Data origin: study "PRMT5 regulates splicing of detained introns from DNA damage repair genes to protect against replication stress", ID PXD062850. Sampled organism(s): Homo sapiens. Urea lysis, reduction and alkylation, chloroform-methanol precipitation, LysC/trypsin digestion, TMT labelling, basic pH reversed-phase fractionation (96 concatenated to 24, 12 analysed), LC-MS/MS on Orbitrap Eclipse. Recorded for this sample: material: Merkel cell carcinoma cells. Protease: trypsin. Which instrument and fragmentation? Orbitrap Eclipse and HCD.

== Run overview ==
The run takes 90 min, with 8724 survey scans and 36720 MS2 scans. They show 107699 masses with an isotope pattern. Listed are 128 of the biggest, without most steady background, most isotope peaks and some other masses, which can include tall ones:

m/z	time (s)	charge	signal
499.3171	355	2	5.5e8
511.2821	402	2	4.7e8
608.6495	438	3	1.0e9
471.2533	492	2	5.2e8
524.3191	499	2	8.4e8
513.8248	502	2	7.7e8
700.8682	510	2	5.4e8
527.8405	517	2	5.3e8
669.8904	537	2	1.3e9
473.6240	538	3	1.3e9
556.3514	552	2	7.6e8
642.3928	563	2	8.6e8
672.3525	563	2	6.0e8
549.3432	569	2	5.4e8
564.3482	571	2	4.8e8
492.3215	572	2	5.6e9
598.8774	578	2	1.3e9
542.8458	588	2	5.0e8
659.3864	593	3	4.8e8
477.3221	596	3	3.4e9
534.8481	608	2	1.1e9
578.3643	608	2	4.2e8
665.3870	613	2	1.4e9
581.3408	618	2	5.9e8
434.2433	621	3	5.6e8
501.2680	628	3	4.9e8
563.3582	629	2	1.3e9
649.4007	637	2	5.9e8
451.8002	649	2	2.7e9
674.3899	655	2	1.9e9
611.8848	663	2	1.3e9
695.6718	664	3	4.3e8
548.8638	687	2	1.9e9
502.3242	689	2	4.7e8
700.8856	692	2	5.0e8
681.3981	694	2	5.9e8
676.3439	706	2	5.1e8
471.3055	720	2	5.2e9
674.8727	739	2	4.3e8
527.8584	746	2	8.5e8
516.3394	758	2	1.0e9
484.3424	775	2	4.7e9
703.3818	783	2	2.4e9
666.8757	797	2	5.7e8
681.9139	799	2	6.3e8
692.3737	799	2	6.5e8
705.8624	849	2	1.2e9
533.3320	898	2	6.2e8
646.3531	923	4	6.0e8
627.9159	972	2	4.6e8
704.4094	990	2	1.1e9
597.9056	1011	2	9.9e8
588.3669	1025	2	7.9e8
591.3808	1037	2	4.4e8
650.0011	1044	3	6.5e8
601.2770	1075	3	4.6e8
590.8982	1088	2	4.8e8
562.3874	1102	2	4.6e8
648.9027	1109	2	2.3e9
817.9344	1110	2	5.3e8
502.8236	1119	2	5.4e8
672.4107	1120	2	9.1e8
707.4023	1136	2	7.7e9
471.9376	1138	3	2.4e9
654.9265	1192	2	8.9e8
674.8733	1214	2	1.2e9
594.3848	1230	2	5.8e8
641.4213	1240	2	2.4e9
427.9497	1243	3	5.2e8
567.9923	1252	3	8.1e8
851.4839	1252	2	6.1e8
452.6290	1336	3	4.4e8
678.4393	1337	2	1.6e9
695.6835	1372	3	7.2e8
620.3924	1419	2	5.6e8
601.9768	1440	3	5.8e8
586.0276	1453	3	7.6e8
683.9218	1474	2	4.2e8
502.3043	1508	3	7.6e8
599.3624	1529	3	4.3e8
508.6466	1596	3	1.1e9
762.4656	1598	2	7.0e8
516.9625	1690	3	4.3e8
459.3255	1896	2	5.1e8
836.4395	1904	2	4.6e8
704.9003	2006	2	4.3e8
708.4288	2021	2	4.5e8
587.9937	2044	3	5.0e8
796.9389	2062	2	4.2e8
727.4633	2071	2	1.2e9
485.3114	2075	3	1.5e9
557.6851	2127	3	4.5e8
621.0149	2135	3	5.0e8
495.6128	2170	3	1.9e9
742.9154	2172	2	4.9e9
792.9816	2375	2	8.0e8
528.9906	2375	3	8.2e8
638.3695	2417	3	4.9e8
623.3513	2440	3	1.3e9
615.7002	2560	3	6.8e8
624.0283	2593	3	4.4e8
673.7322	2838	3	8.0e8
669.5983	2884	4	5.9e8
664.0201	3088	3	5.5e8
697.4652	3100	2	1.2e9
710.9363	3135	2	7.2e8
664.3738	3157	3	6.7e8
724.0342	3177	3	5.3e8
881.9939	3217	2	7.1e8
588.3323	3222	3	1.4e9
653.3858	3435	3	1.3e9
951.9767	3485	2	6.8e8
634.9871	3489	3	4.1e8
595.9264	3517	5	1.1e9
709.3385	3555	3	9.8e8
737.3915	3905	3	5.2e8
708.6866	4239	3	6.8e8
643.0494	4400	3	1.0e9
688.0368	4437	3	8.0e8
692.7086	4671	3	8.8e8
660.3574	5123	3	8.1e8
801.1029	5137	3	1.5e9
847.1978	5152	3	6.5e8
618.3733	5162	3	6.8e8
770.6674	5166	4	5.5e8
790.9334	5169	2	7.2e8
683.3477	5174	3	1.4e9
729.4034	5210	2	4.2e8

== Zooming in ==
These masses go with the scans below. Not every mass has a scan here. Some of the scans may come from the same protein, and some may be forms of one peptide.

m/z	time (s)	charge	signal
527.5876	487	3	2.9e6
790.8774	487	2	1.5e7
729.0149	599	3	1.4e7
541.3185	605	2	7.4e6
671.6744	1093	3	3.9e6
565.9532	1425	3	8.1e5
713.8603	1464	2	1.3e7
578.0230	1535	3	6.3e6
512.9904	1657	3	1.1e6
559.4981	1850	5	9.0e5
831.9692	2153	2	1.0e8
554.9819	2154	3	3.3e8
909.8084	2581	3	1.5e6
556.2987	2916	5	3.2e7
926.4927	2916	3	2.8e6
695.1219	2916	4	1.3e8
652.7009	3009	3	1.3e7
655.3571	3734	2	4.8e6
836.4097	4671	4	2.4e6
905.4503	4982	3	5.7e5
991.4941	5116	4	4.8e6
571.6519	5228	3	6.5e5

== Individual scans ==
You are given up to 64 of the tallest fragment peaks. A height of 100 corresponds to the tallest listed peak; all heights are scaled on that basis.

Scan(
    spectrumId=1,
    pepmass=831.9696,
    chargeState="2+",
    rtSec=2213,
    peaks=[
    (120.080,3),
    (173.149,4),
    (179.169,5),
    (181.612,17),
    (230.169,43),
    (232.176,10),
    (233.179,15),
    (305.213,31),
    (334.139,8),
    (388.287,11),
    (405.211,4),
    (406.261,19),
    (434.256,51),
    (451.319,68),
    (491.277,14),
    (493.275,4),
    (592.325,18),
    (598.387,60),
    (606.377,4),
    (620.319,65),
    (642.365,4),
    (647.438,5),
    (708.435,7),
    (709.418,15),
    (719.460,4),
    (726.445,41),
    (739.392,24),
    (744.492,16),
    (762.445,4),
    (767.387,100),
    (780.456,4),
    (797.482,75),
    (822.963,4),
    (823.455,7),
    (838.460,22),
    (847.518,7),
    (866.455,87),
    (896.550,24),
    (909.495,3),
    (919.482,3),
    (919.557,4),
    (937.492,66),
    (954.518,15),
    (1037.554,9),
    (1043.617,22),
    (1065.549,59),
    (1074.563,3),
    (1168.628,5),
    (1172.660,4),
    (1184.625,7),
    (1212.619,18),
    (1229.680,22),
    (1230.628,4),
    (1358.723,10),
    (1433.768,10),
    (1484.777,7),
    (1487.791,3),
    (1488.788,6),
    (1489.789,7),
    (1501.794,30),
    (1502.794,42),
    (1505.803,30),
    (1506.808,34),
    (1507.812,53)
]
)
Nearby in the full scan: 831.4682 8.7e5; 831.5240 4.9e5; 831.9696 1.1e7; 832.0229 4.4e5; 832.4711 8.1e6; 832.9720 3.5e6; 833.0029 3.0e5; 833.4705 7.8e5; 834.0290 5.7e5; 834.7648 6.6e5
Fragment matches:
120.080,immonium F
305.213,whole tag
334.139,int GEF
406.261,a(1)
434.256,b(1)
451.319,y(1)
491.277,b(2)
592.325,a(3)
598.387,y(2)
620.319,b(3)
708.435,y(3)-H2O
709.418,y(3)-NH3
726.445,y(3)
739.392,a(4)
767.387,b(4)
780.456,y(4)-NH3
797.482,y(4)
822.963,precursor-H2O(2+)
823.455,precursor-NH3(2+)
838.460,a(5)
866.455,b(5)
896.550,y(5)
909.495,a(6)
919.482,b(6)-H2O
937.492,b(6)
1037.554,a(7)
1043.617,y(6)
1065.549,b(7)
1172.660,y(7)
1184.625,a(8)
1212.619,b(8)
1229.680,y(8)
Proposed peptides:
1. [TMTpro]-EGEFVAQFK[TMTpro] (prob. 99%)
Protein: Proliferation-associated protein 2G4 (PA2G4, Q9UQ80)

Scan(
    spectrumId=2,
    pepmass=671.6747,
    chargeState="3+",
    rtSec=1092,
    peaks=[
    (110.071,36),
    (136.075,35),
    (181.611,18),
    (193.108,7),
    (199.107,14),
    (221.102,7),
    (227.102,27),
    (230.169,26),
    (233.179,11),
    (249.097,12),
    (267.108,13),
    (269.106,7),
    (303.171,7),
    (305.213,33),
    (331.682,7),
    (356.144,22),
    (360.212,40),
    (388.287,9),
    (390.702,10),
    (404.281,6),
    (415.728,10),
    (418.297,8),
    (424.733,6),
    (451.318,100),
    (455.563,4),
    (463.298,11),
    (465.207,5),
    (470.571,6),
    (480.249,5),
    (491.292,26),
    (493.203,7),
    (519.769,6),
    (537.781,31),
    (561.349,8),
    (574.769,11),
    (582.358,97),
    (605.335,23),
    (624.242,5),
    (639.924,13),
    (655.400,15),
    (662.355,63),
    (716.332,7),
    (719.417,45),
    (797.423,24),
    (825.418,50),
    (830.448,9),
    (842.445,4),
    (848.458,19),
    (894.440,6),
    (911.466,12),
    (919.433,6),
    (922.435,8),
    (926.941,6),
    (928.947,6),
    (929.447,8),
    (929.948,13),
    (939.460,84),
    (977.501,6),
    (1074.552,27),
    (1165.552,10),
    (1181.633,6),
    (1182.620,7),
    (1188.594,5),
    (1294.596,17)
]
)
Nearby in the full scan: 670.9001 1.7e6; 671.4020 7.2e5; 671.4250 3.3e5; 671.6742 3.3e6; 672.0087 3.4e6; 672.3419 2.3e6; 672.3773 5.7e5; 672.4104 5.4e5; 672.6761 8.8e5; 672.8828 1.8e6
Fragment matches:
110.071,immonium H
136.075,immonium Y
199.107,int PE-CO
227.102,int PE
249.097,int EH-H2O
267.108,int EH
269.106,int HM
305.213,whole tag
356.144,int PEE
360.212,y(3)(2+)
415.728,y(4)-H2O(2+)
424.733,y(4)(2+)
451.318,y(1)
463.298,a(1)
480.249,y(5)-H2O(2+)
491.292,b(1)
493.203,int PEEH
537.781,y(6)(2+)
582.358,y(2)
605.335,b(2)
624.242,int PEEHM
662.355,b(3)
716.332,b(9)(2+)
719.417,y(3)
797.423,a(4)
825.418,b(4)
830.448,y(4)-H2O
848.458,y(4)
911.466,a(5)
922.435,b(5)-NH3
939.460,b(5)
977.501,y(5)
1074.552,y(6)
1165.552,b(7)
1188.594,y(7)
1294.596,b(8)
Proposed peptides:
1. [TMTpro]-WNGYNPEEHMK[TMTpro] (prob. 99%)
Protein: Pre-mRNA-splicing factor SLU7 (SLU7, O95391)

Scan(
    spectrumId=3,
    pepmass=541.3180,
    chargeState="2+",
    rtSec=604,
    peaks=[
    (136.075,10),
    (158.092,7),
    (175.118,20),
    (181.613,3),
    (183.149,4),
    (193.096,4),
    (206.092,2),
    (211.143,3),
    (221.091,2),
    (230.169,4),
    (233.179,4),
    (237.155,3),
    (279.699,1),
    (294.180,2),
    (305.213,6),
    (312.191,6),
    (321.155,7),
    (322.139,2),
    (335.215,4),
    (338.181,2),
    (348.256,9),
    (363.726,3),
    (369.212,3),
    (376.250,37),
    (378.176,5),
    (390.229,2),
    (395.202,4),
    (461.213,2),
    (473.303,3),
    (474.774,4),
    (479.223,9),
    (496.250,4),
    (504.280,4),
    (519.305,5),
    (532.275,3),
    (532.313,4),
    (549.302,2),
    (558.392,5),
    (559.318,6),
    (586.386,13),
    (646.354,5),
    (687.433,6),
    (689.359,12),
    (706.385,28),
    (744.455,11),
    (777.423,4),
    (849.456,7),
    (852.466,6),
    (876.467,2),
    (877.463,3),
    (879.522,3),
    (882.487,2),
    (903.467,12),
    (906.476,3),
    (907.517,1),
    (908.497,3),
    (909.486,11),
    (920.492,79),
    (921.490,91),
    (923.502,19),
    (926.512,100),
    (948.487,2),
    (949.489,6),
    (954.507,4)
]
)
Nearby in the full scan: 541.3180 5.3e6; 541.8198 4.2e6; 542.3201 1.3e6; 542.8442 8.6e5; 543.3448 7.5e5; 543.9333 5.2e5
Fragment matches:
136.075,immonium Y
158.092,y(1)-NH3
175.118,y(1)
294.180,int PIT-H2O
305.213,whole tag
312.191,int PIT
321.155,y(2)-NH3
322.139,int TGY
338.181,y(2)
348.256,a(1)
369.212,int PITG
376.250,b(1)
378.176,y(3)-NH3
395.202,y(3)
473.303,b(2)
479.223,y(4)-NH3
496.250,y(4)
532.275,int PITGY
532.313,precursor-H2O(2+)
558.392,a(3)
586.386,b(3)
687.433,b(4)
689.359,y(6)-NH3
706.385,y(6)
744.455,b(5)
879.522,a(6)
907.517,b(6)
Proposed peptides:
1. [TMTpro]-APITGYR (prob. 99%)
Protein: Fibronectin (FN1, P02751)

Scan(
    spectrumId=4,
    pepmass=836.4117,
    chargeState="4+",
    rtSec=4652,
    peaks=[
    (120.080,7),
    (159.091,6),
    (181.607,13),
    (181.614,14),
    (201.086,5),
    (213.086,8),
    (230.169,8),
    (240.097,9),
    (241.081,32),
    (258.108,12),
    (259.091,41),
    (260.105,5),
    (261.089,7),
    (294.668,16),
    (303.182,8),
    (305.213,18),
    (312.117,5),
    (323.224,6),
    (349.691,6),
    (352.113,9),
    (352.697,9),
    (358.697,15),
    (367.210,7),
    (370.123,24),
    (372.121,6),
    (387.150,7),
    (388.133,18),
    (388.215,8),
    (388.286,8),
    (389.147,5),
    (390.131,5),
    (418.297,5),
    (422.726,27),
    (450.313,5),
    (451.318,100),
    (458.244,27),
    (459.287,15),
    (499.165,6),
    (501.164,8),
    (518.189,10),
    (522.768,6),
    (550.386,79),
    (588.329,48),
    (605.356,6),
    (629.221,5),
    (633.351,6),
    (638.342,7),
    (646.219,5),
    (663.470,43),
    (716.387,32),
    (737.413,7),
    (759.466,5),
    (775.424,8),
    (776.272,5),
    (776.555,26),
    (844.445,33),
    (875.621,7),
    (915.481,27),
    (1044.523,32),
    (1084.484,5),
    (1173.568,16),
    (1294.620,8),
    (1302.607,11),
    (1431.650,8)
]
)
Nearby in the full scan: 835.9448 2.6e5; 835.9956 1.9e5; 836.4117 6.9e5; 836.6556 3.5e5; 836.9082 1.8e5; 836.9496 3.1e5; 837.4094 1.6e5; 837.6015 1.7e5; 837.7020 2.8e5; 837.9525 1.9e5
Fragment matches:
201.086,int AE
240.097,int EQ-H2O
241.081,int EE-H2O
258.108,int EQ
259.091,int EE
260.105,int MQ
261.089,int EM
305.213,whole tag
370.123,int EEE-H2O
372.121,int EEM-H2O
387.150,int QEE
388.133,int EEE
389.147,int EMQ
390.131,int EEM
451.318,y(1)
459.287,b(2)
518.189,int EEMQ
550.386,y(2)
588.329,b(3)
663.470,y(3)
716.387,b(4)
776.555,y(4)
844.445,b(5)
875.621,y(5)
915.481,b(6)
1044.523,b(7)
1173.568,b(8)
1302.607,b(9)
1431.650,b(10)
Proposed peptides:
1. [TMTpro]-PGEQQAEEEEEEEMQEEMVLLVK[TMTpro] via the M+1 peak (prob. 99%)
Protein: Zinc finger protein 771 (ZNF771, Q7L3S4)

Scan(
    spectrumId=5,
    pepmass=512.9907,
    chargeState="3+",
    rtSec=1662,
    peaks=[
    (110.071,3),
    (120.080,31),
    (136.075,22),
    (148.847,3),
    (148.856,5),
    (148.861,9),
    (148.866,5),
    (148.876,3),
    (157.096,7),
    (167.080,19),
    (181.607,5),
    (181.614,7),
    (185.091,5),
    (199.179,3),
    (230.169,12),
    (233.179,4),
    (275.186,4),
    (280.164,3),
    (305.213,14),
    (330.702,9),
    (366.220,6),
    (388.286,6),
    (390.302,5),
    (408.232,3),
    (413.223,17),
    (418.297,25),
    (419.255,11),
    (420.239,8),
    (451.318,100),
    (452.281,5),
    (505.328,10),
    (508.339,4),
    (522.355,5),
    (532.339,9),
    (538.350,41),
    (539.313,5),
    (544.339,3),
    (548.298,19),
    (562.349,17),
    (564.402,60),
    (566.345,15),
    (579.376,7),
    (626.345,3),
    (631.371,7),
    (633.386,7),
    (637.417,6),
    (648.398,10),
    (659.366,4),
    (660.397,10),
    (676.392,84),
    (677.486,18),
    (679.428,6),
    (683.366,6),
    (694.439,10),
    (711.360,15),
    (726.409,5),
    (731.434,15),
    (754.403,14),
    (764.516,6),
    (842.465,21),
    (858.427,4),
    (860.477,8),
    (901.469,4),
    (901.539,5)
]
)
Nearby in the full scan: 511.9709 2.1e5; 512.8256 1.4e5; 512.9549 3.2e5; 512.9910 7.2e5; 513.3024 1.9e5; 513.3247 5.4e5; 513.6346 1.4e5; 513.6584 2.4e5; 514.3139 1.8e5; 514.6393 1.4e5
Fragment matches:
157.096,int PS-CO
167.080,int PS-H2O
185.091,int PS
305.213,whole tag
390.302,a(1)
418.297,b(1)
451.318,y(1)
505.328,b(2)
544.339,b(3)-H2O
562.349,b(3)
564.402,y(2)
648.398,a(4)
659.366,b(4)-NH3
676.392,b(4)
677.486,y(3)
764.516,y(4)
842.465,b(6)-H2O
860.477,b(6)
Proposed peptides:
1. [TMTpro]-ISGNPSLIK[TMTpro] (prob. 99%)
Protein: Forkhead box protein P1 (FOXP1, Q9H334)

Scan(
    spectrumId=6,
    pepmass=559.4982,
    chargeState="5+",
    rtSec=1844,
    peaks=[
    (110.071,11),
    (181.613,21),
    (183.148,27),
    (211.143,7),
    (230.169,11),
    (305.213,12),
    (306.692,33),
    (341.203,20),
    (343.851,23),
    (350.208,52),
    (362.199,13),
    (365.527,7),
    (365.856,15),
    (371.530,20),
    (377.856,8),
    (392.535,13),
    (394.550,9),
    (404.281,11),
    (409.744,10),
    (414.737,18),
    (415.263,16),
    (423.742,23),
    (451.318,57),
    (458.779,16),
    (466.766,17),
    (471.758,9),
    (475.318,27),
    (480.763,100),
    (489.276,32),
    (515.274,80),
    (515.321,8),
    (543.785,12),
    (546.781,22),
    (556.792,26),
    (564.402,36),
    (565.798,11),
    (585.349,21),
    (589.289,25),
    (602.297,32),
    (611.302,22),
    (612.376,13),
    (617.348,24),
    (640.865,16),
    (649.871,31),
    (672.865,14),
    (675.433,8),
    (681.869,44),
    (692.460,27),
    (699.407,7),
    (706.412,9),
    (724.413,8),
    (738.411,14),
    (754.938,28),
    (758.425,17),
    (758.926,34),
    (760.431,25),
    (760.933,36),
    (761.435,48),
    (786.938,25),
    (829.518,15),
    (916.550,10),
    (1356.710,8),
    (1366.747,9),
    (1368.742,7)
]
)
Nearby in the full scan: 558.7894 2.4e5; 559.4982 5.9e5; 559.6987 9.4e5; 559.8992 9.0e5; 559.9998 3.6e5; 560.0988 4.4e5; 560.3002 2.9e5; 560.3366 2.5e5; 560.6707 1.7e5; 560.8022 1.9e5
Fragment matches:
110.071,immonium H
183.148,int PI-CO
211.143,int PI
305.213,whole tag
306.692,b(3)(2+)
341.203,b(4)-H2O(2+)
350.208,b(4)(2+)
404.281,b(1)
414.737,b(5)-H2O(2+)
415.263,y(4)(2+)
423.742,b(5)(2+)
451.318,y(1)
458.779,y(5)(2+)
471.758,b(6)-H2O(2+)
475.318,b(2)
480.763,b(6)(2+)
515.321,y(6)(2+)
564.402,y(2)
585.349,y(8)-CH4SO(2+)
602.297,b(8)-H2O(2+)
611.302,b(8)(2+)
612.376,b(3)
617.348,y(8)(2+)
649.871,y(9)-CH4SO(2+)
672.865,y(9)-H2O(2+)
675.433,y(3)-NH3
681.869,y(9)(2+)
692.460,y(3)
699.407,b(4)
706.412,y(10)-CH4SO(2+)
738.411,y(10)(2+)
754.938,y(11)-CH4SO(2+)
786.938,y(11)(2+)
829.518,y(4)
916.550,y(5)
Proposed peptides:
1. [TMTpro]-VAHSFNC[Carbamidomethyl]TPIEGM[Oxidation]LSHQLK[TMTpro] (prob. 99%)
Protein: Proliferation-associated protein 2G4 (PA2G4, Q9UQ80)

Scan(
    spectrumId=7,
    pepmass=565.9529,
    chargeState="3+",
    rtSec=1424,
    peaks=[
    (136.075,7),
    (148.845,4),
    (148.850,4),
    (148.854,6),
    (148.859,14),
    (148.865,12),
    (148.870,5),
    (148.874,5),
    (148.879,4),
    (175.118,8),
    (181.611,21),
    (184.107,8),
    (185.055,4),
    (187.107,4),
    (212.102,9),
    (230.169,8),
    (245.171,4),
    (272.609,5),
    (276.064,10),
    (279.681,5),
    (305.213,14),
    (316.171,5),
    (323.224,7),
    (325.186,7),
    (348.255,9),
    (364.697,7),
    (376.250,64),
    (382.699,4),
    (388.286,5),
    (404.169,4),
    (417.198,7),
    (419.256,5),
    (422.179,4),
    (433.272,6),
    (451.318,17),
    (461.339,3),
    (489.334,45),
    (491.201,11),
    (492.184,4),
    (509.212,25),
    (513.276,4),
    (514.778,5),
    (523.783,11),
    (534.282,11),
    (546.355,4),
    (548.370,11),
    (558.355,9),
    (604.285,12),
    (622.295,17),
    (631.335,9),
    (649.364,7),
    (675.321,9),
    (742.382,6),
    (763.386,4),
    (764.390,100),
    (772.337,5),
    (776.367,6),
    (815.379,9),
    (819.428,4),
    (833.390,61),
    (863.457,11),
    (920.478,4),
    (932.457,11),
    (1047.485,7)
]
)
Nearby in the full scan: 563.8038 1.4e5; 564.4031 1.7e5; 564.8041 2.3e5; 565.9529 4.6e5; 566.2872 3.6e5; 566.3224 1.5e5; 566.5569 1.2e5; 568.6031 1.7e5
Fragment matches:
175.118,y(1)
212.102,int GT[Dehydrated]A
276.064,int C[Carbamidomethyl]D
305.213,whole tag
325.186,int GT[Dehydrated]AI
348.255,a(1)
376.250,b(1)
404.169,y(3)-H2O
417.198,y(8)(2+)
422.179,y(3)
461.339,a(2)
489.334,b(2)
491.201,y(4)-H2O
492.184,y(4)-NH3
509.212,y(4)
604.285,y(5)-H2O
622.295,y(5)
649.364,b(3)
675.321,y(6)-H2O
764.390,b(4)
776.367,y(7)
815.379,y(8)-H2O
833.390,y(8)
863.457,b(5)
920.478,b(6)
932.457,y(9)
1047.485,y(10)
Proposed peptides:
1. [TMTpro]-ALC[Carbamidomethyl]DVGT[Dehydrated]AISC[Carbamidomethyl]SR (prob. 70%)
Protein: Vitamin K epoxide reductase complex subunit 1 (VKORC1, Q9BQB6), if the peptide is right

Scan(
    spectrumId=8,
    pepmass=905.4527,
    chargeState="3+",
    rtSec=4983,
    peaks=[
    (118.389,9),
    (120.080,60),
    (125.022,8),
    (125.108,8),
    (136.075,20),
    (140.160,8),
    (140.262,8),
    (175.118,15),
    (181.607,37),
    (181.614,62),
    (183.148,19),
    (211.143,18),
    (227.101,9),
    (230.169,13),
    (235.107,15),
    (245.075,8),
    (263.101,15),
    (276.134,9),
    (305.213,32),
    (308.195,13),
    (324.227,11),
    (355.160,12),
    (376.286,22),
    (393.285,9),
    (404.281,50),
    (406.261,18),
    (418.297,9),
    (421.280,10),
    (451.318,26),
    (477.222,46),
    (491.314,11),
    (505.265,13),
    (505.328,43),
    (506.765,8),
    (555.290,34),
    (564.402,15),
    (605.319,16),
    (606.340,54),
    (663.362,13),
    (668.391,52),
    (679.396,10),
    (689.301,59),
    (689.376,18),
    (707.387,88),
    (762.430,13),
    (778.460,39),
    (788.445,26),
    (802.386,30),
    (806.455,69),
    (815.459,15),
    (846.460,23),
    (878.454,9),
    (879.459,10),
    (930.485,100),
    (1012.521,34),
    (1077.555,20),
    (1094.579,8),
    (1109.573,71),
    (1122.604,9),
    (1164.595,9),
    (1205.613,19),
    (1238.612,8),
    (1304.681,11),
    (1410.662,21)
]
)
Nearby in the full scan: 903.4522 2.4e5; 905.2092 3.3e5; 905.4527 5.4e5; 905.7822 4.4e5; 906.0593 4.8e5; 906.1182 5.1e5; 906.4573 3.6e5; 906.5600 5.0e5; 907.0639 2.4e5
Fragment matches:
120.080,immonium F
136.075,immonium Y
175.118,y(1)
183.148,int PI-CO
211.143,int PI
227.101,int EP
235.107,int FD-CO
245.075,int DE
263.101,int FD
276.134,int FQ
305.213,whole tag
308.195,int PPI
324.227,int PIL
406.261,b(1)
421.280,int PPIL
477.222,y(4)
505.328,b(2)
506.765,y(9)(2+)
555.290,y(10)(2+)
668.391,b(3)
689.301,y(6)
802.386,y(7)
815.459,b(4)
930.485,b(5)
1012.521,y(9)
1077.555,b(6)
1109.573,y(10)
1205.613,b(7)
1238.612,y(11)
1304.681,b(8)
1410.662,y(13)
Proposed peptides:
1. [TMTpro]-TVYFDFQVGDEPPILPDMGNR (prob. 99%)
Protein: Transmembrane emp24 domain-containing protein 3 (TMED3, Q9Y3Q3)

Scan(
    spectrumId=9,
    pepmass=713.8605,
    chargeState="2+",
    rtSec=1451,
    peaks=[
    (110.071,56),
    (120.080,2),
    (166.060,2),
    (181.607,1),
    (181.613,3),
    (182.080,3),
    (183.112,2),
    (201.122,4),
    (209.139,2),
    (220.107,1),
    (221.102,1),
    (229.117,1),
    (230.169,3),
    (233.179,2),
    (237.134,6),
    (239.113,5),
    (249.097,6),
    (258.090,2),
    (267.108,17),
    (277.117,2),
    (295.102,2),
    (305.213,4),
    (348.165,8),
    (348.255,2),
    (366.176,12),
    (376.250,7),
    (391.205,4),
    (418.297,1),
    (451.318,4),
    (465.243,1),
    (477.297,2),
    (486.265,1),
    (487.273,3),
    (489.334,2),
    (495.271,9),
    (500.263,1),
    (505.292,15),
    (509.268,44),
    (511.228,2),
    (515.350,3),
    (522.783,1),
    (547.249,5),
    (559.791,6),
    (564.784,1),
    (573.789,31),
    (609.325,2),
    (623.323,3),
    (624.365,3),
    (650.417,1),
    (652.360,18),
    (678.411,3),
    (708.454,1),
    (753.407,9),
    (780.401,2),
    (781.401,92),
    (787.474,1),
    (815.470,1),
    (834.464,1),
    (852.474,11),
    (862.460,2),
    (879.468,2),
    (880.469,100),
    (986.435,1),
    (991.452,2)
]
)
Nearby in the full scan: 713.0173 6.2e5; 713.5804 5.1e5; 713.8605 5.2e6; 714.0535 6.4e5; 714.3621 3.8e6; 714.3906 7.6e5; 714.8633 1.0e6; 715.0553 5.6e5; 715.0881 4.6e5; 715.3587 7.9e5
Fragment matches:
110.071,immonium H
120.080,immonium F
182.080,y(1)
201.122,int EV-CO
209.139,int VH-CO
229.117,int EV
237.134,int VH
239.113,int HE-CO
249.097,int HE-H2O
267.108,int HE
277.117,int EF
305.213,whole tag
348.165,int EVH-H2O
348.255,a(1)
366.176,int EVH
376.250,b(1)
465.243,int VHEV
477.297,a(2)
500.263,b(6)-H2O(2+)
505.292,b(2)
509.268,b(6)(2+)
547.249,y(4)
564.784,b(7)-H2O(2+)
573.789,b(7)(2+)
623.323,b(8)(2+)
624.365,a(3)
652.360,b(3)
753.407,a(4)
781.401,b(4)
852.474,a(5)
862.460,b(5)-H2O
880.469,b(5)
Proposed peptides:
1. [TMTpro]-AEFEVHEVY (prob. 99%)
Protein: Proliferation-associated protein 2G4 (PA2G4, Q9UQ80)

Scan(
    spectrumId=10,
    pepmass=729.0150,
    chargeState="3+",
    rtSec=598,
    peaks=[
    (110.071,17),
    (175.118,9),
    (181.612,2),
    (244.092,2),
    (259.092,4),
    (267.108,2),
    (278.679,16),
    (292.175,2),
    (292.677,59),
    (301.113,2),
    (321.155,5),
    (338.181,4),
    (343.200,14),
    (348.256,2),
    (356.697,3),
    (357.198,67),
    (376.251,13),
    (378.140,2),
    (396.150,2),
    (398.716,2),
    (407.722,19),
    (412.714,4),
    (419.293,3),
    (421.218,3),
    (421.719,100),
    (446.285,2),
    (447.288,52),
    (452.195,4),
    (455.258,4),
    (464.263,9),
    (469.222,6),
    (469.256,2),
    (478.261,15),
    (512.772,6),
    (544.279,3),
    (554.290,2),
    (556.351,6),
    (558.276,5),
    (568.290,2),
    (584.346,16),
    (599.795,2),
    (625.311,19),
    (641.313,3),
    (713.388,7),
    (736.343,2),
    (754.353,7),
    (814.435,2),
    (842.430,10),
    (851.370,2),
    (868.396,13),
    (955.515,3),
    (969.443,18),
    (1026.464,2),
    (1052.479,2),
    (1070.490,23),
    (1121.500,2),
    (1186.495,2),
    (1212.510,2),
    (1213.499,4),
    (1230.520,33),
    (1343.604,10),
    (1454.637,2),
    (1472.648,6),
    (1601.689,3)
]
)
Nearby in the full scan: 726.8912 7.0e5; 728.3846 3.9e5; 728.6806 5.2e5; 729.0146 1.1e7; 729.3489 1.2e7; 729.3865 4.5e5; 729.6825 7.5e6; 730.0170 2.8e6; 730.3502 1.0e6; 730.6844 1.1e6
Fragment matches:
110.071,immonium H
175.118,y(1)
244.092,int NE
259.092,int EE
267.108,int HE
292.677,b(3)(2+)
301.113,int NEG
321.155,y(2)-NH3
338.181,y(2)
348.256,a(1)
357.198,b(4)(2+)
376.251,b(1)
378.140,int HEE-H2O
396.150,int HEE
412.714,b(5)-H2O(2+)
419.293,a(2)
421.719,b(5)(2+)
447.288,b(2)
452.195,y(3)-NH3
469.222,y(3)
469.256,b(6)-H2O(2+)
478.261,b(6)(2+)
556.351,a(3)
558.276,b(7)(2+)
568.290,y(4)
584.346,b(3)
599.795,b(8)-H2O(2+)
625.311,y(5)
713.388,b(4)
736.343,y(6)-H2O
754.353,y(6)
814.435,a(5)
842.430,b(5)
851.370,y(7)-NH3
868.396,y(7)
955.515,b(6)
969.443,y(8)
1052.479,y(9)-H2O
1070.490,y(9)
1212.510,y(10)-H2O
1213.499,y(10)-NH3
1230.520,y(10)
1343.604,y(11)
1454.637,y(12)-H2O
1472.648,y(12)
1601.689,y(13)
Proposed peptides:
1. [TMTpro]-AAHEEIC[Carbamidomethyl]TTNEGVMYR (prob. 99%)
Protein: Fibronectin (FN1, P02751)

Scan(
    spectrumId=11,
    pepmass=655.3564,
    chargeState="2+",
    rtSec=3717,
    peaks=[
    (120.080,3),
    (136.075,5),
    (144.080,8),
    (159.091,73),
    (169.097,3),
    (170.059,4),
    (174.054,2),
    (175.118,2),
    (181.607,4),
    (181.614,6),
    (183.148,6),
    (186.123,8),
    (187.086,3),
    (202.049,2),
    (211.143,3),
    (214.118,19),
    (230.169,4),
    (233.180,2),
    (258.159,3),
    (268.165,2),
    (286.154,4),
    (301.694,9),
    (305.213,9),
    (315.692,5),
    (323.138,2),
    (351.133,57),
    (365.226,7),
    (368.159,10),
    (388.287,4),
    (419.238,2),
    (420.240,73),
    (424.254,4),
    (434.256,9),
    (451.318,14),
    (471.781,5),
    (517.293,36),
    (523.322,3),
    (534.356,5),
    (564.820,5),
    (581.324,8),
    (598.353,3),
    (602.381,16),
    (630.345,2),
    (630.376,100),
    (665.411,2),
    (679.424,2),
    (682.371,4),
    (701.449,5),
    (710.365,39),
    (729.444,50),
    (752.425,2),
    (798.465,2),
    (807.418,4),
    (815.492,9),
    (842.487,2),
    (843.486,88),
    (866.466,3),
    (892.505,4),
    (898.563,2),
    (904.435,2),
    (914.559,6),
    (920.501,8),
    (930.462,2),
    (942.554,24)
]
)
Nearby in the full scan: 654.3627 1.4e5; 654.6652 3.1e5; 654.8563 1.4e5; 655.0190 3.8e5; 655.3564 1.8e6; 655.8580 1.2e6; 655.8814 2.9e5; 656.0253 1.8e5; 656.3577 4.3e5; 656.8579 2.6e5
Fragment matches:
136.075,immonium Y
159.091,immonium W
183.148,int PI-CO
186.123,int VN-CO
211.143,int PI
214.118,int VN
258.159,int VW-CO
286.154,int VW
305.213,whole tag
368.159,y(2)
420.240,b(1)
424.254,int PIVN
517.293,b(2)
523.322,int PIVNV
602.381,a(3)
630.376,b(3)
701.449,a(4)
729.444,b(4)
815.492,a(5)
843.486,b(5)
914.559,a(6)
942.554,b(6)
Proposed peptides:
1. [TMTpro]-DPIVNVWY (prob. 98%)
Protein: Eukaryotic translation initiation factor 3 subunit I (EIF3I, Q13347)

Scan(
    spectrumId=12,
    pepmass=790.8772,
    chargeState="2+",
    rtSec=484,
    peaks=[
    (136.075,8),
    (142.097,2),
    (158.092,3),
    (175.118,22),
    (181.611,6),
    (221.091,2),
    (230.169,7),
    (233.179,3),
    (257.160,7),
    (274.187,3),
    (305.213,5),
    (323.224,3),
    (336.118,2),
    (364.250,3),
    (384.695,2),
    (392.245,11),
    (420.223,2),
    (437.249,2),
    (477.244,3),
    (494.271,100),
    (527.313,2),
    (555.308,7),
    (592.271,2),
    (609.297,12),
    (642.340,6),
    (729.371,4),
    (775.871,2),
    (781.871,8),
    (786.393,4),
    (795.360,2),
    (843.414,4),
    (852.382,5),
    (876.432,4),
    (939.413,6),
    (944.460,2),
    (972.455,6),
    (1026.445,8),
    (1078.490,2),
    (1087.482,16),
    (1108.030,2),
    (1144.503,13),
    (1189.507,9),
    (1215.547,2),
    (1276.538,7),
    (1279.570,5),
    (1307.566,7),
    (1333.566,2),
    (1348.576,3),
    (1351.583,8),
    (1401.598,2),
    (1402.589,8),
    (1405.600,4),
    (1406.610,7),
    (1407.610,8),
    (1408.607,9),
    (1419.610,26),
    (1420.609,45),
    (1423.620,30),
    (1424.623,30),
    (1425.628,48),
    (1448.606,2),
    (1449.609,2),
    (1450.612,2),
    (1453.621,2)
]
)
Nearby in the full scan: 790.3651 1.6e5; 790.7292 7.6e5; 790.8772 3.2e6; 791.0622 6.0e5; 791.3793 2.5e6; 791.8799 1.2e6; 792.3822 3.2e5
Fragment matches:
136.075,immonium Y
158.092,y(1)-NH3
175.118,y(1)
221.091,int GY
257.160,y(2)-NH3
274.187,y(2)
305.213,whole tag
336.118,int DGY
364.250,a(1)
392.245,b(1)
420.223,y(3)-NH3
437.249,y(3)
477.244,y(4)-NH3
494.271,y(4)
527.313,a(2)
555.308,b(2)
592.271,y(5)-NH3
609.297,y(5)
642.340,b(3)
729.371,b(4)
781.871,precursor-H2O(2+)
786.393,b(5)
795.360,y(7)
843.414,b(6)
852.382,y(8)
939.413,y(9)
944.460,a(7)
972.455,b(7)
1026.445,y(10)
1087.482,b(8)
1144.503,b(9)
1189.507,y(11)
1279.570,a(10)
1307.566,b(10)
Proposed peptides:
1. [TMTpro]-SYSSGGEDGYVR (prob. 99%)
Protein: Eukaryotic translation initiation factor 3 subunit I (EIF3I, Q13347)

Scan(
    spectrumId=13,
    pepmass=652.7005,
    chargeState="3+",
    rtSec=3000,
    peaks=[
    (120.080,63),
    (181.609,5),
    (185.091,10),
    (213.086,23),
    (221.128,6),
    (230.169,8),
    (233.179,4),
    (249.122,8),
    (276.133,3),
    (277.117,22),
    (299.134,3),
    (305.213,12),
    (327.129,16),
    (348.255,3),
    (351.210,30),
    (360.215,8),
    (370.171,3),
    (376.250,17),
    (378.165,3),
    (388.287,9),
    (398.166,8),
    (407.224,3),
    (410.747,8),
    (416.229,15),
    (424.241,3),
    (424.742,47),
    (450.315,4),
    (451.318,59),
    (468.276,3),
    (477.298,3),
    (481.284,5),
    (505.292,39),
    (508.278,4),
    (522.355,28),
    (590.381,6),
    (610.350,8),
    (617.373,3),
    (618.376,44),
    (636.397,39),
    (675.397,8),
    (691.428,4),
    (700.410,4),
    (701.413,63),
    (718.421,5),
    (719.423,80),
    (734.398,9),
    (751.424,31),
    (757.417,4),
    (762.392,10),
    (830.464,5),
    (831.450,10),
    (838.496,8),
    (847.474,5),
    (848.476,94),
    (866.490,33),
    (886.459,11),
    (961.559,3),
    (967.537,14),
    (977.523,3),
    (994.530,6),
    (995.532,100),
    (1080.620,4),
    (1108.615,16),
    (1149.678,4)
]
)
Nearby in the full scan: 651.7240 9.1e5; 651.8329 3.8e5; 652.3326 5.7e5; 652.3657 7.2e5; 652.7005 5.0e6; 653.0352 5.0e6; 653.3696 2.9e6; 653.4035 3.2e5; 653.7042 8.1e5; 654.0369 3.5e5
Fragment matches:
120.080,immonium F
185.091,int PD-CO
213.086,int PD
221.128,int TF-CO
249.122,int TF
277.117,int FE
305.213,whole tag
327.129,int PDN
348.255,a(1)
376.250,b(1)
378.165,int TFE
398.166,int PDNA
416.229,y(5)-NH3(2+)
424.742,y(5)(2+)
451.318,y(1)
477.298,a(2)
481.284,y(6)(2+)
505.292,b(2)
522.355,y(2)
590.381,a(3)
618.376,b(3)
636.397,y(3)
691.428,a(4)
701.413,b(4)-H2O
719.423,b(4)
734.398,y(4)-NH3
751.424,y(4)
830.464,y(5)-H2O
831.450,y(5)-NH3
838.496,a(5)
848.476,y(5)
866.490,b(5)
961.559,y(6)
967.537,a(6)
977.523,b(6)-H2O
995.532,b(6)
1080.620,a(7)
1108.615,b(7)
Proposed peptides:
1. [TMTpro]-AELTFELPDNAK[TMTpro] (prob. 99%)
Protein: Transmembrane emp24 domain-containing protein 3 (TMED3, Q9Y3Q3)

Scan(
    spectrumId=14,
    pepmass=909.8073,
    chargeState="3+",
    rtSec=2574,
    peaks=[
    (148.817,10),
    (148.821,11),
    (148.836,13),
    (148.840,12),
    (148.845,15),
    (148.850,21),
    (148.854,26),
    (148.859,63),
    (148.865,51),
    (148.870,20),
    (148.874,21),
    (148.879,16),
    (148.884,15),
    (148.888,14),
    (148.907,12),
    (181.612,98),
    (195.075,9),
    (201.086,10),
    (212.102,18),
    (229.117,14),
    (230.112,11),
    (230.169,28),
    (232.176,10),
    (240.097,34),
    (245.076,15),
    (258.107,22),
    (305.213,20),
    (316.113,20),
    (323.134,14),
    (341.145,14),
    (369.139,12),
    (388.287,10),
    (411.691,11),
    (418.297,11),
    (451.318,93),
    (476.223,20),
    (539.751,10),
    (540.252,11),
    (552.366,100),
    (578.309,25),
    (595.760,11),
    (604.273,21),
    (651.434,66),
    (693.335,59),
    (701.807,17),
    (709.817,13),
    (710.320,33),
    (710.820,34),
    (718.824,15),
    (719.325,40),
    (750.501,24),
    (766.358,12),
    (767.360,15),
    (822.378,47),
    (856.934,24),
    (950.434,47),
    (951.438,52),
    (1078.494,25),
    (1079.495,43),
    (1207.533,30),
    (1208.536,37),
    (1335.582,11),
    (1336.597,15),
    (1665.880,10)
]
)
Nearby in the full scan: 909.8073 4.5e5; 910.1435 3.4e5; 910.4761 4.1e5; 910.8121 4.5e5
Fragment matches:
305.213,whole tag
316.113,int AED
451.318,y(1)
552.366,y(2)
578.309,b(3)
651.434,y(3)
693.335,b(4)
750.501,y(4)
822.378,b(5)
950.434,b(6)
951.438,b(6) M+1
1078.494,b(7)
1207.533,b(8)
1208.536,b(8) M+1
1335.582,b(9)
Proposed peptides:
1. [TMTpro]-SGEDEQQEQTIAEDLVVTK[TMTpro] (prob. 99%)
Protein: Proliferation-associated protein 2G4 (PA2G4, Q9UQ80)

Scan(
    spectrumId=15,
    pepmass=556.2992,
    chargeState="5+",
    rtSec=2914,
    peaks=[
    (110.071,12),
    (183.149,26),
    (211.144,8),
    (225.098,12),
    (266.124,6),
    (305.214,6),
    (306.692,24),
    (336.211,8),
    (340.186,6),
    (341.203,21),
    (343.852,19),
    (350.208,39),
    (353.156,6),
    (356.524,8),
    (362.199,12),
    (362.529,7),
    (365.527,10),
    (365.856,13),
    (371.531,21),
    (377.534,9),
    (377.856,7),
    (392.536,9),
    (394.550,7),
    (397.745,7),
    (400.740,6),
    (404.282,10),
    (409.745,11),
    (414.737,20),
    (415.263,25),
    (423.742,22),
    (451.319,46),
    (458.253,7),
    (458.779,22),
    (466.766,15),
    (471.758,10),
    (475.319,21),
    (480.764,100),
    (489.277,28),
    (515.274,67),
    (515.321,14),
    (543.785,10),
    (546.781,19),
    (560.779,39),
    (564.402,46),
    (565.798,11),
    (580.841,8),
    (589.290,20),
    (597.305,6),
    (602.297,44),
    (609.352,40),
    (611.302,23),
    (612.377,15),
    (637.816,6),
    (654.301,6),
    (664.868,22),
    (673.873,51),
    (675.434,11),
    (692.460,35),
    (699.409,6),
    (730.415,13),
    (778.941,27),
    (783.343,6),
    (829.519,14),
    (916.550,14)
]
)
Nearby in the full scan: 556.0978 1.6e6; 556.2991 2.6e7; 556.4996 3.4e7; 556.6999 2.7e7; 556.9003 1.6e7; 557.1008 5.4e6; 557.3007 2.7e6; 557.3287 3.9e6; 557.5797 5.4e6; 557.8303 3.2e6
Against scan 6, this peptide measures about 15.99 Da lighter. Shared peaks include scan 6's y(1), y(2), y(3), y(4), y(4)(2+), y(5), y(5)(2+) and y(6)(2+). Moved by the same mass, divided by the ion's charge: scan 6's y(8)(2+) to 609.352, y(9)(2+) to 673.873, y(10)(2+) to 730.415, y(11)(2+) to 778.941.
Fragment matches:
110.071,immonium H
183.149,int PI-CO
211.144,int PI
225.098,int HS
266.124,int HQ
305.214,whole tag
306.692,b(3)(2+)
340.186,int PIE
341.203,b(4)-H2O(2+)
350.208,b(4)(2+)
353.156,int SHQ
404.282,b(1)
414.737,b(5)-H2O(2+)
415.263,y(4)(2+)
423.742,b(5)(2+)
451.319,y(1)
458.779,y(5)(2+)
471.758,b(6)-H2O(2+)
475.319,b(2)
480.764,b(6)(2+)
515.321,y(6)(2+)
560.779,b(7)(2+)
564.402,y(2)
580.841,y(7)(2+)
602.297,b(8)-H2O(2+)
609.352,y(8)(2+)
611.302,b(8)(2+)
612.377,b(3)
664.868,y(9)-H2O(2+)
673.873,y(9)(2+)
675.434,y(3)-NH3
692.460,y(3)
699.409,b(4)
730.415,y(10)(2+)
778.941,y(11)(2+)
829.519,y(4)
916.550,y(5)
Proposed peptides:
1. [TMTpro]-VAHSFNC[Carbamidomethyl]TPIEGMLSHQLK[TMTpro] (prob. 99%)
Protein: Proliferation-associated protein 2G4 (PA2G4, Q9UQ80)

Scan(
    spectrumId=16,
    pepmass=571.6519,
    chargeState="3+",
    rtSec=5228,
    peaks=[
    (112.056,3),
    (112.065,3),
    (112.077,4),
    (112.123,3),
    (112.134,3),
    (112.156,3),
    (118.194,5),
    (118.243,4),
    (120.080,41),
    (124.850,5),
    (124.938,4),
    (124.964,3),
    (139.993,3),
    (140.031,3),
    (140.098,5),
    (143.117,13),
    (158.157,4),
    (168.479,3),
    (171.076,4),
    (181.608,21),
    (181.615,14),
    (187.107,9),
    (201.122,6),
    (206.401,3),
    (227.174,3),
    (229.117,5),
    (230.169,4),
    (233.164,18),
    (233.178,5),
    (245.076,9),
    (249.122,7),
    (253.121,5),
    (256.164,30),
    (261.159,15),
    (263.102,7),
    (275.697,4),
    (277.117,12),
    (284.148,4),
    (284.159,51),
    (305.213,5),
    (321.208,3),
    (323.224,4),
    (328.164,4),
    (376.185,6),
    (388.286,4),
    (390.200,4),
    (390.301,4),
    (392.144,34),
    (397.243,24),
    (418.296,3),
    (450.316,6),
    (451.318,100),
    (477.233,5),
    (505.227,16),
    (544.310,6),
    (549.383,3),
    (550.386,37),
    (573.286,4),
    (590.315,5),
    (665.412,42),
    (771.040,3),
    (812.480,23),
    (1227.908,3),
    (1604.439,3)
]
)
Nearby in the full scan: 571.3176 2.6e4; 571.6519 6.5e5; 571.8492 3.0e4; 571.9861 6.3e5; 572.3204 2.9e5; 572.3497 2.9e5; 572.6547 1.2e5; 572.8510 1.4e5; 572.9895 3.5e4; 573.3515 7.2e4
Fragment matches:
120.080,immonium F
171.076,b(2)
201.122,int DI-CO
227.174,int IL
229.117,int DI
233.164,int LF-CO
245.076,int ED
249.122,int FE-CO
256.164,a(3)
261.159,int LF
263.102,int FD
275.697,y(2)(2+)
277.117,int FE
284.159,b(3)
305.213,whole tag
376.185,int DIF
390.200,int LFE
392.144,int FED
397.243,b(4)
451.318,y(1)
505.227,int LFED
544.310,b(5)
550.386,y(2)
665.412,y(3)
812.480,y(4)
Proposed peptides:
1. [Acetyl]-AGILFEDIFDVK[TMTpro] (prob. 99%)
Protein: DNA-directed RNA polymerases I, II, and III subunit RPABC3 (POLR2H, P52434)

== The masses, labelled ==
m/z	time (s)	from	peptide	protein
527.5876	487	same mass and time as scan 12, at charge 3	[TMTpro]-SYSSGGEDGYVR	EIF3I
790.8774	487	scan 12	[TMTpro]-SYSSGGEDGYVR	EIF3I
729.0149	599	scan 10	[TMTpro]-AAHEEIC[Carbamidomethyl]TTNEGVMYR	FN1
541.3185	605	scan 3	[TMTpro]-APITGYR	FN1
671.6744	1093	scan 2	[TMTpro]-WNGYNPEEHMK[TMTpro]	SLU7
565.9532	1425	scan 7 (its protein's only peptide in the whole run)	[TMTpro]-ALC[Carbamidomethyl]DVGT[Dehydrated]AISC[Carbamidomethyl]SR (uncertain)	VKORC1, if the peptide is right (rests on one peptide)
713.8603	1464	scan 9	[TMTpro]-AEFEVHEVY	PA2G4
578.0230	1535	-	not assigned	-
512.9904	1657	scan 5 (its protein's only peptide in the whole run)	[TMTpro]-ISGNPSLIK[TMTpro]	FOXP1 (rests on one peptide)
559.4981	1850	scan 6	[TMTpro]-VAHSFNC[Carbamidomethyl]TPIEGM[Oxidation]LSHQLK[TMTpro]	PA2G4
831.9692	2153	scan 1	[TMTpro]-EGEFVAQFK[TMTpro]	PA2G4
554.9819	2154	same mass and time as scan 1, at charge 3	[TMTpro]-EGEFVAQFK[TMTpro]	PA2G4
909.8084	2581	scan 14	[TMTpro]-SGEDEQQEQTIAEDLVVTK[TMTpro]	PA2G4
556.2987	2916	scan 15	[TMTpro]-VAHSFNC[Carbamidomethyl]TPIEGMLSHQLK[TMTpro]	PA2G4
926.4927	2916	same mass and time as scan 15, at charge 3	[TMTpro]-VAHSFNC[Carbamidomethyl]TPIEGMLSHQLK[TMTpro]	PA2G4
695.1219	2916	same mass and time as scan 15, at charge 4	[TMTpro]-VAHSFNC[Carbamidomethyl]TPIEGMLSHQLK[TMTpro]	PA2G4
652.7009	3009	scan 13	[TMTpro]-AELTFELPDNAK[TMTpro]	TMED3
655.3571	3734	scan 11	[TMTpro]-DPIVNVWY	EIF3I
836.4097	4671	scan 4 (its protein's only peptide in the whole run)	[TMTpro]-PGEQQAEEEEEEEMQEEMVLLVK[TMTpro] via the M+1 peak	ZNF771 (rests on one peptide)
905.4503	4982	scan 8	[TMTpro]-TVYFDFQVGDEPPILPDMGNR	TMED3
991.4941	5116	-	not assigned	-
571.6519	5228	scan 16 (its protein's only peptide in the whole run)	[Acetyl]-AGILFEDIFDVK[TMTpro]	POLR2H (rests on one peptide)

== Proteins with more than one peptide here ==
- Scans 1, 6, 9, 14 and 15: 4 peptides of Proliferation-associated protein 2G4 (PA2G4, Q9UQ80). These scans cover residues 2-20, 173-191, 216-224 and 312-320 of its 394 residues.
- Scans 3 and 10: 2 peptides of Fibronectin (FN1, P02751). These scans cover residues 464-479 and 836-842 of its 2477 residues.
- Scans 8 and 13: 2 peptides of Transmembrane emp24 domain-containing protein 3 (TMED3, Q9Y3Q3). These scans cover residues 27-38 and 113-133 of its 217 residues.
- Scans 11 and 12: 2 peptides of Eukaryotic translation initiation factor 3 subunit I (EIF3I, Q13347). These scans cover residues 31-38 and 299-310 of its 325 residues.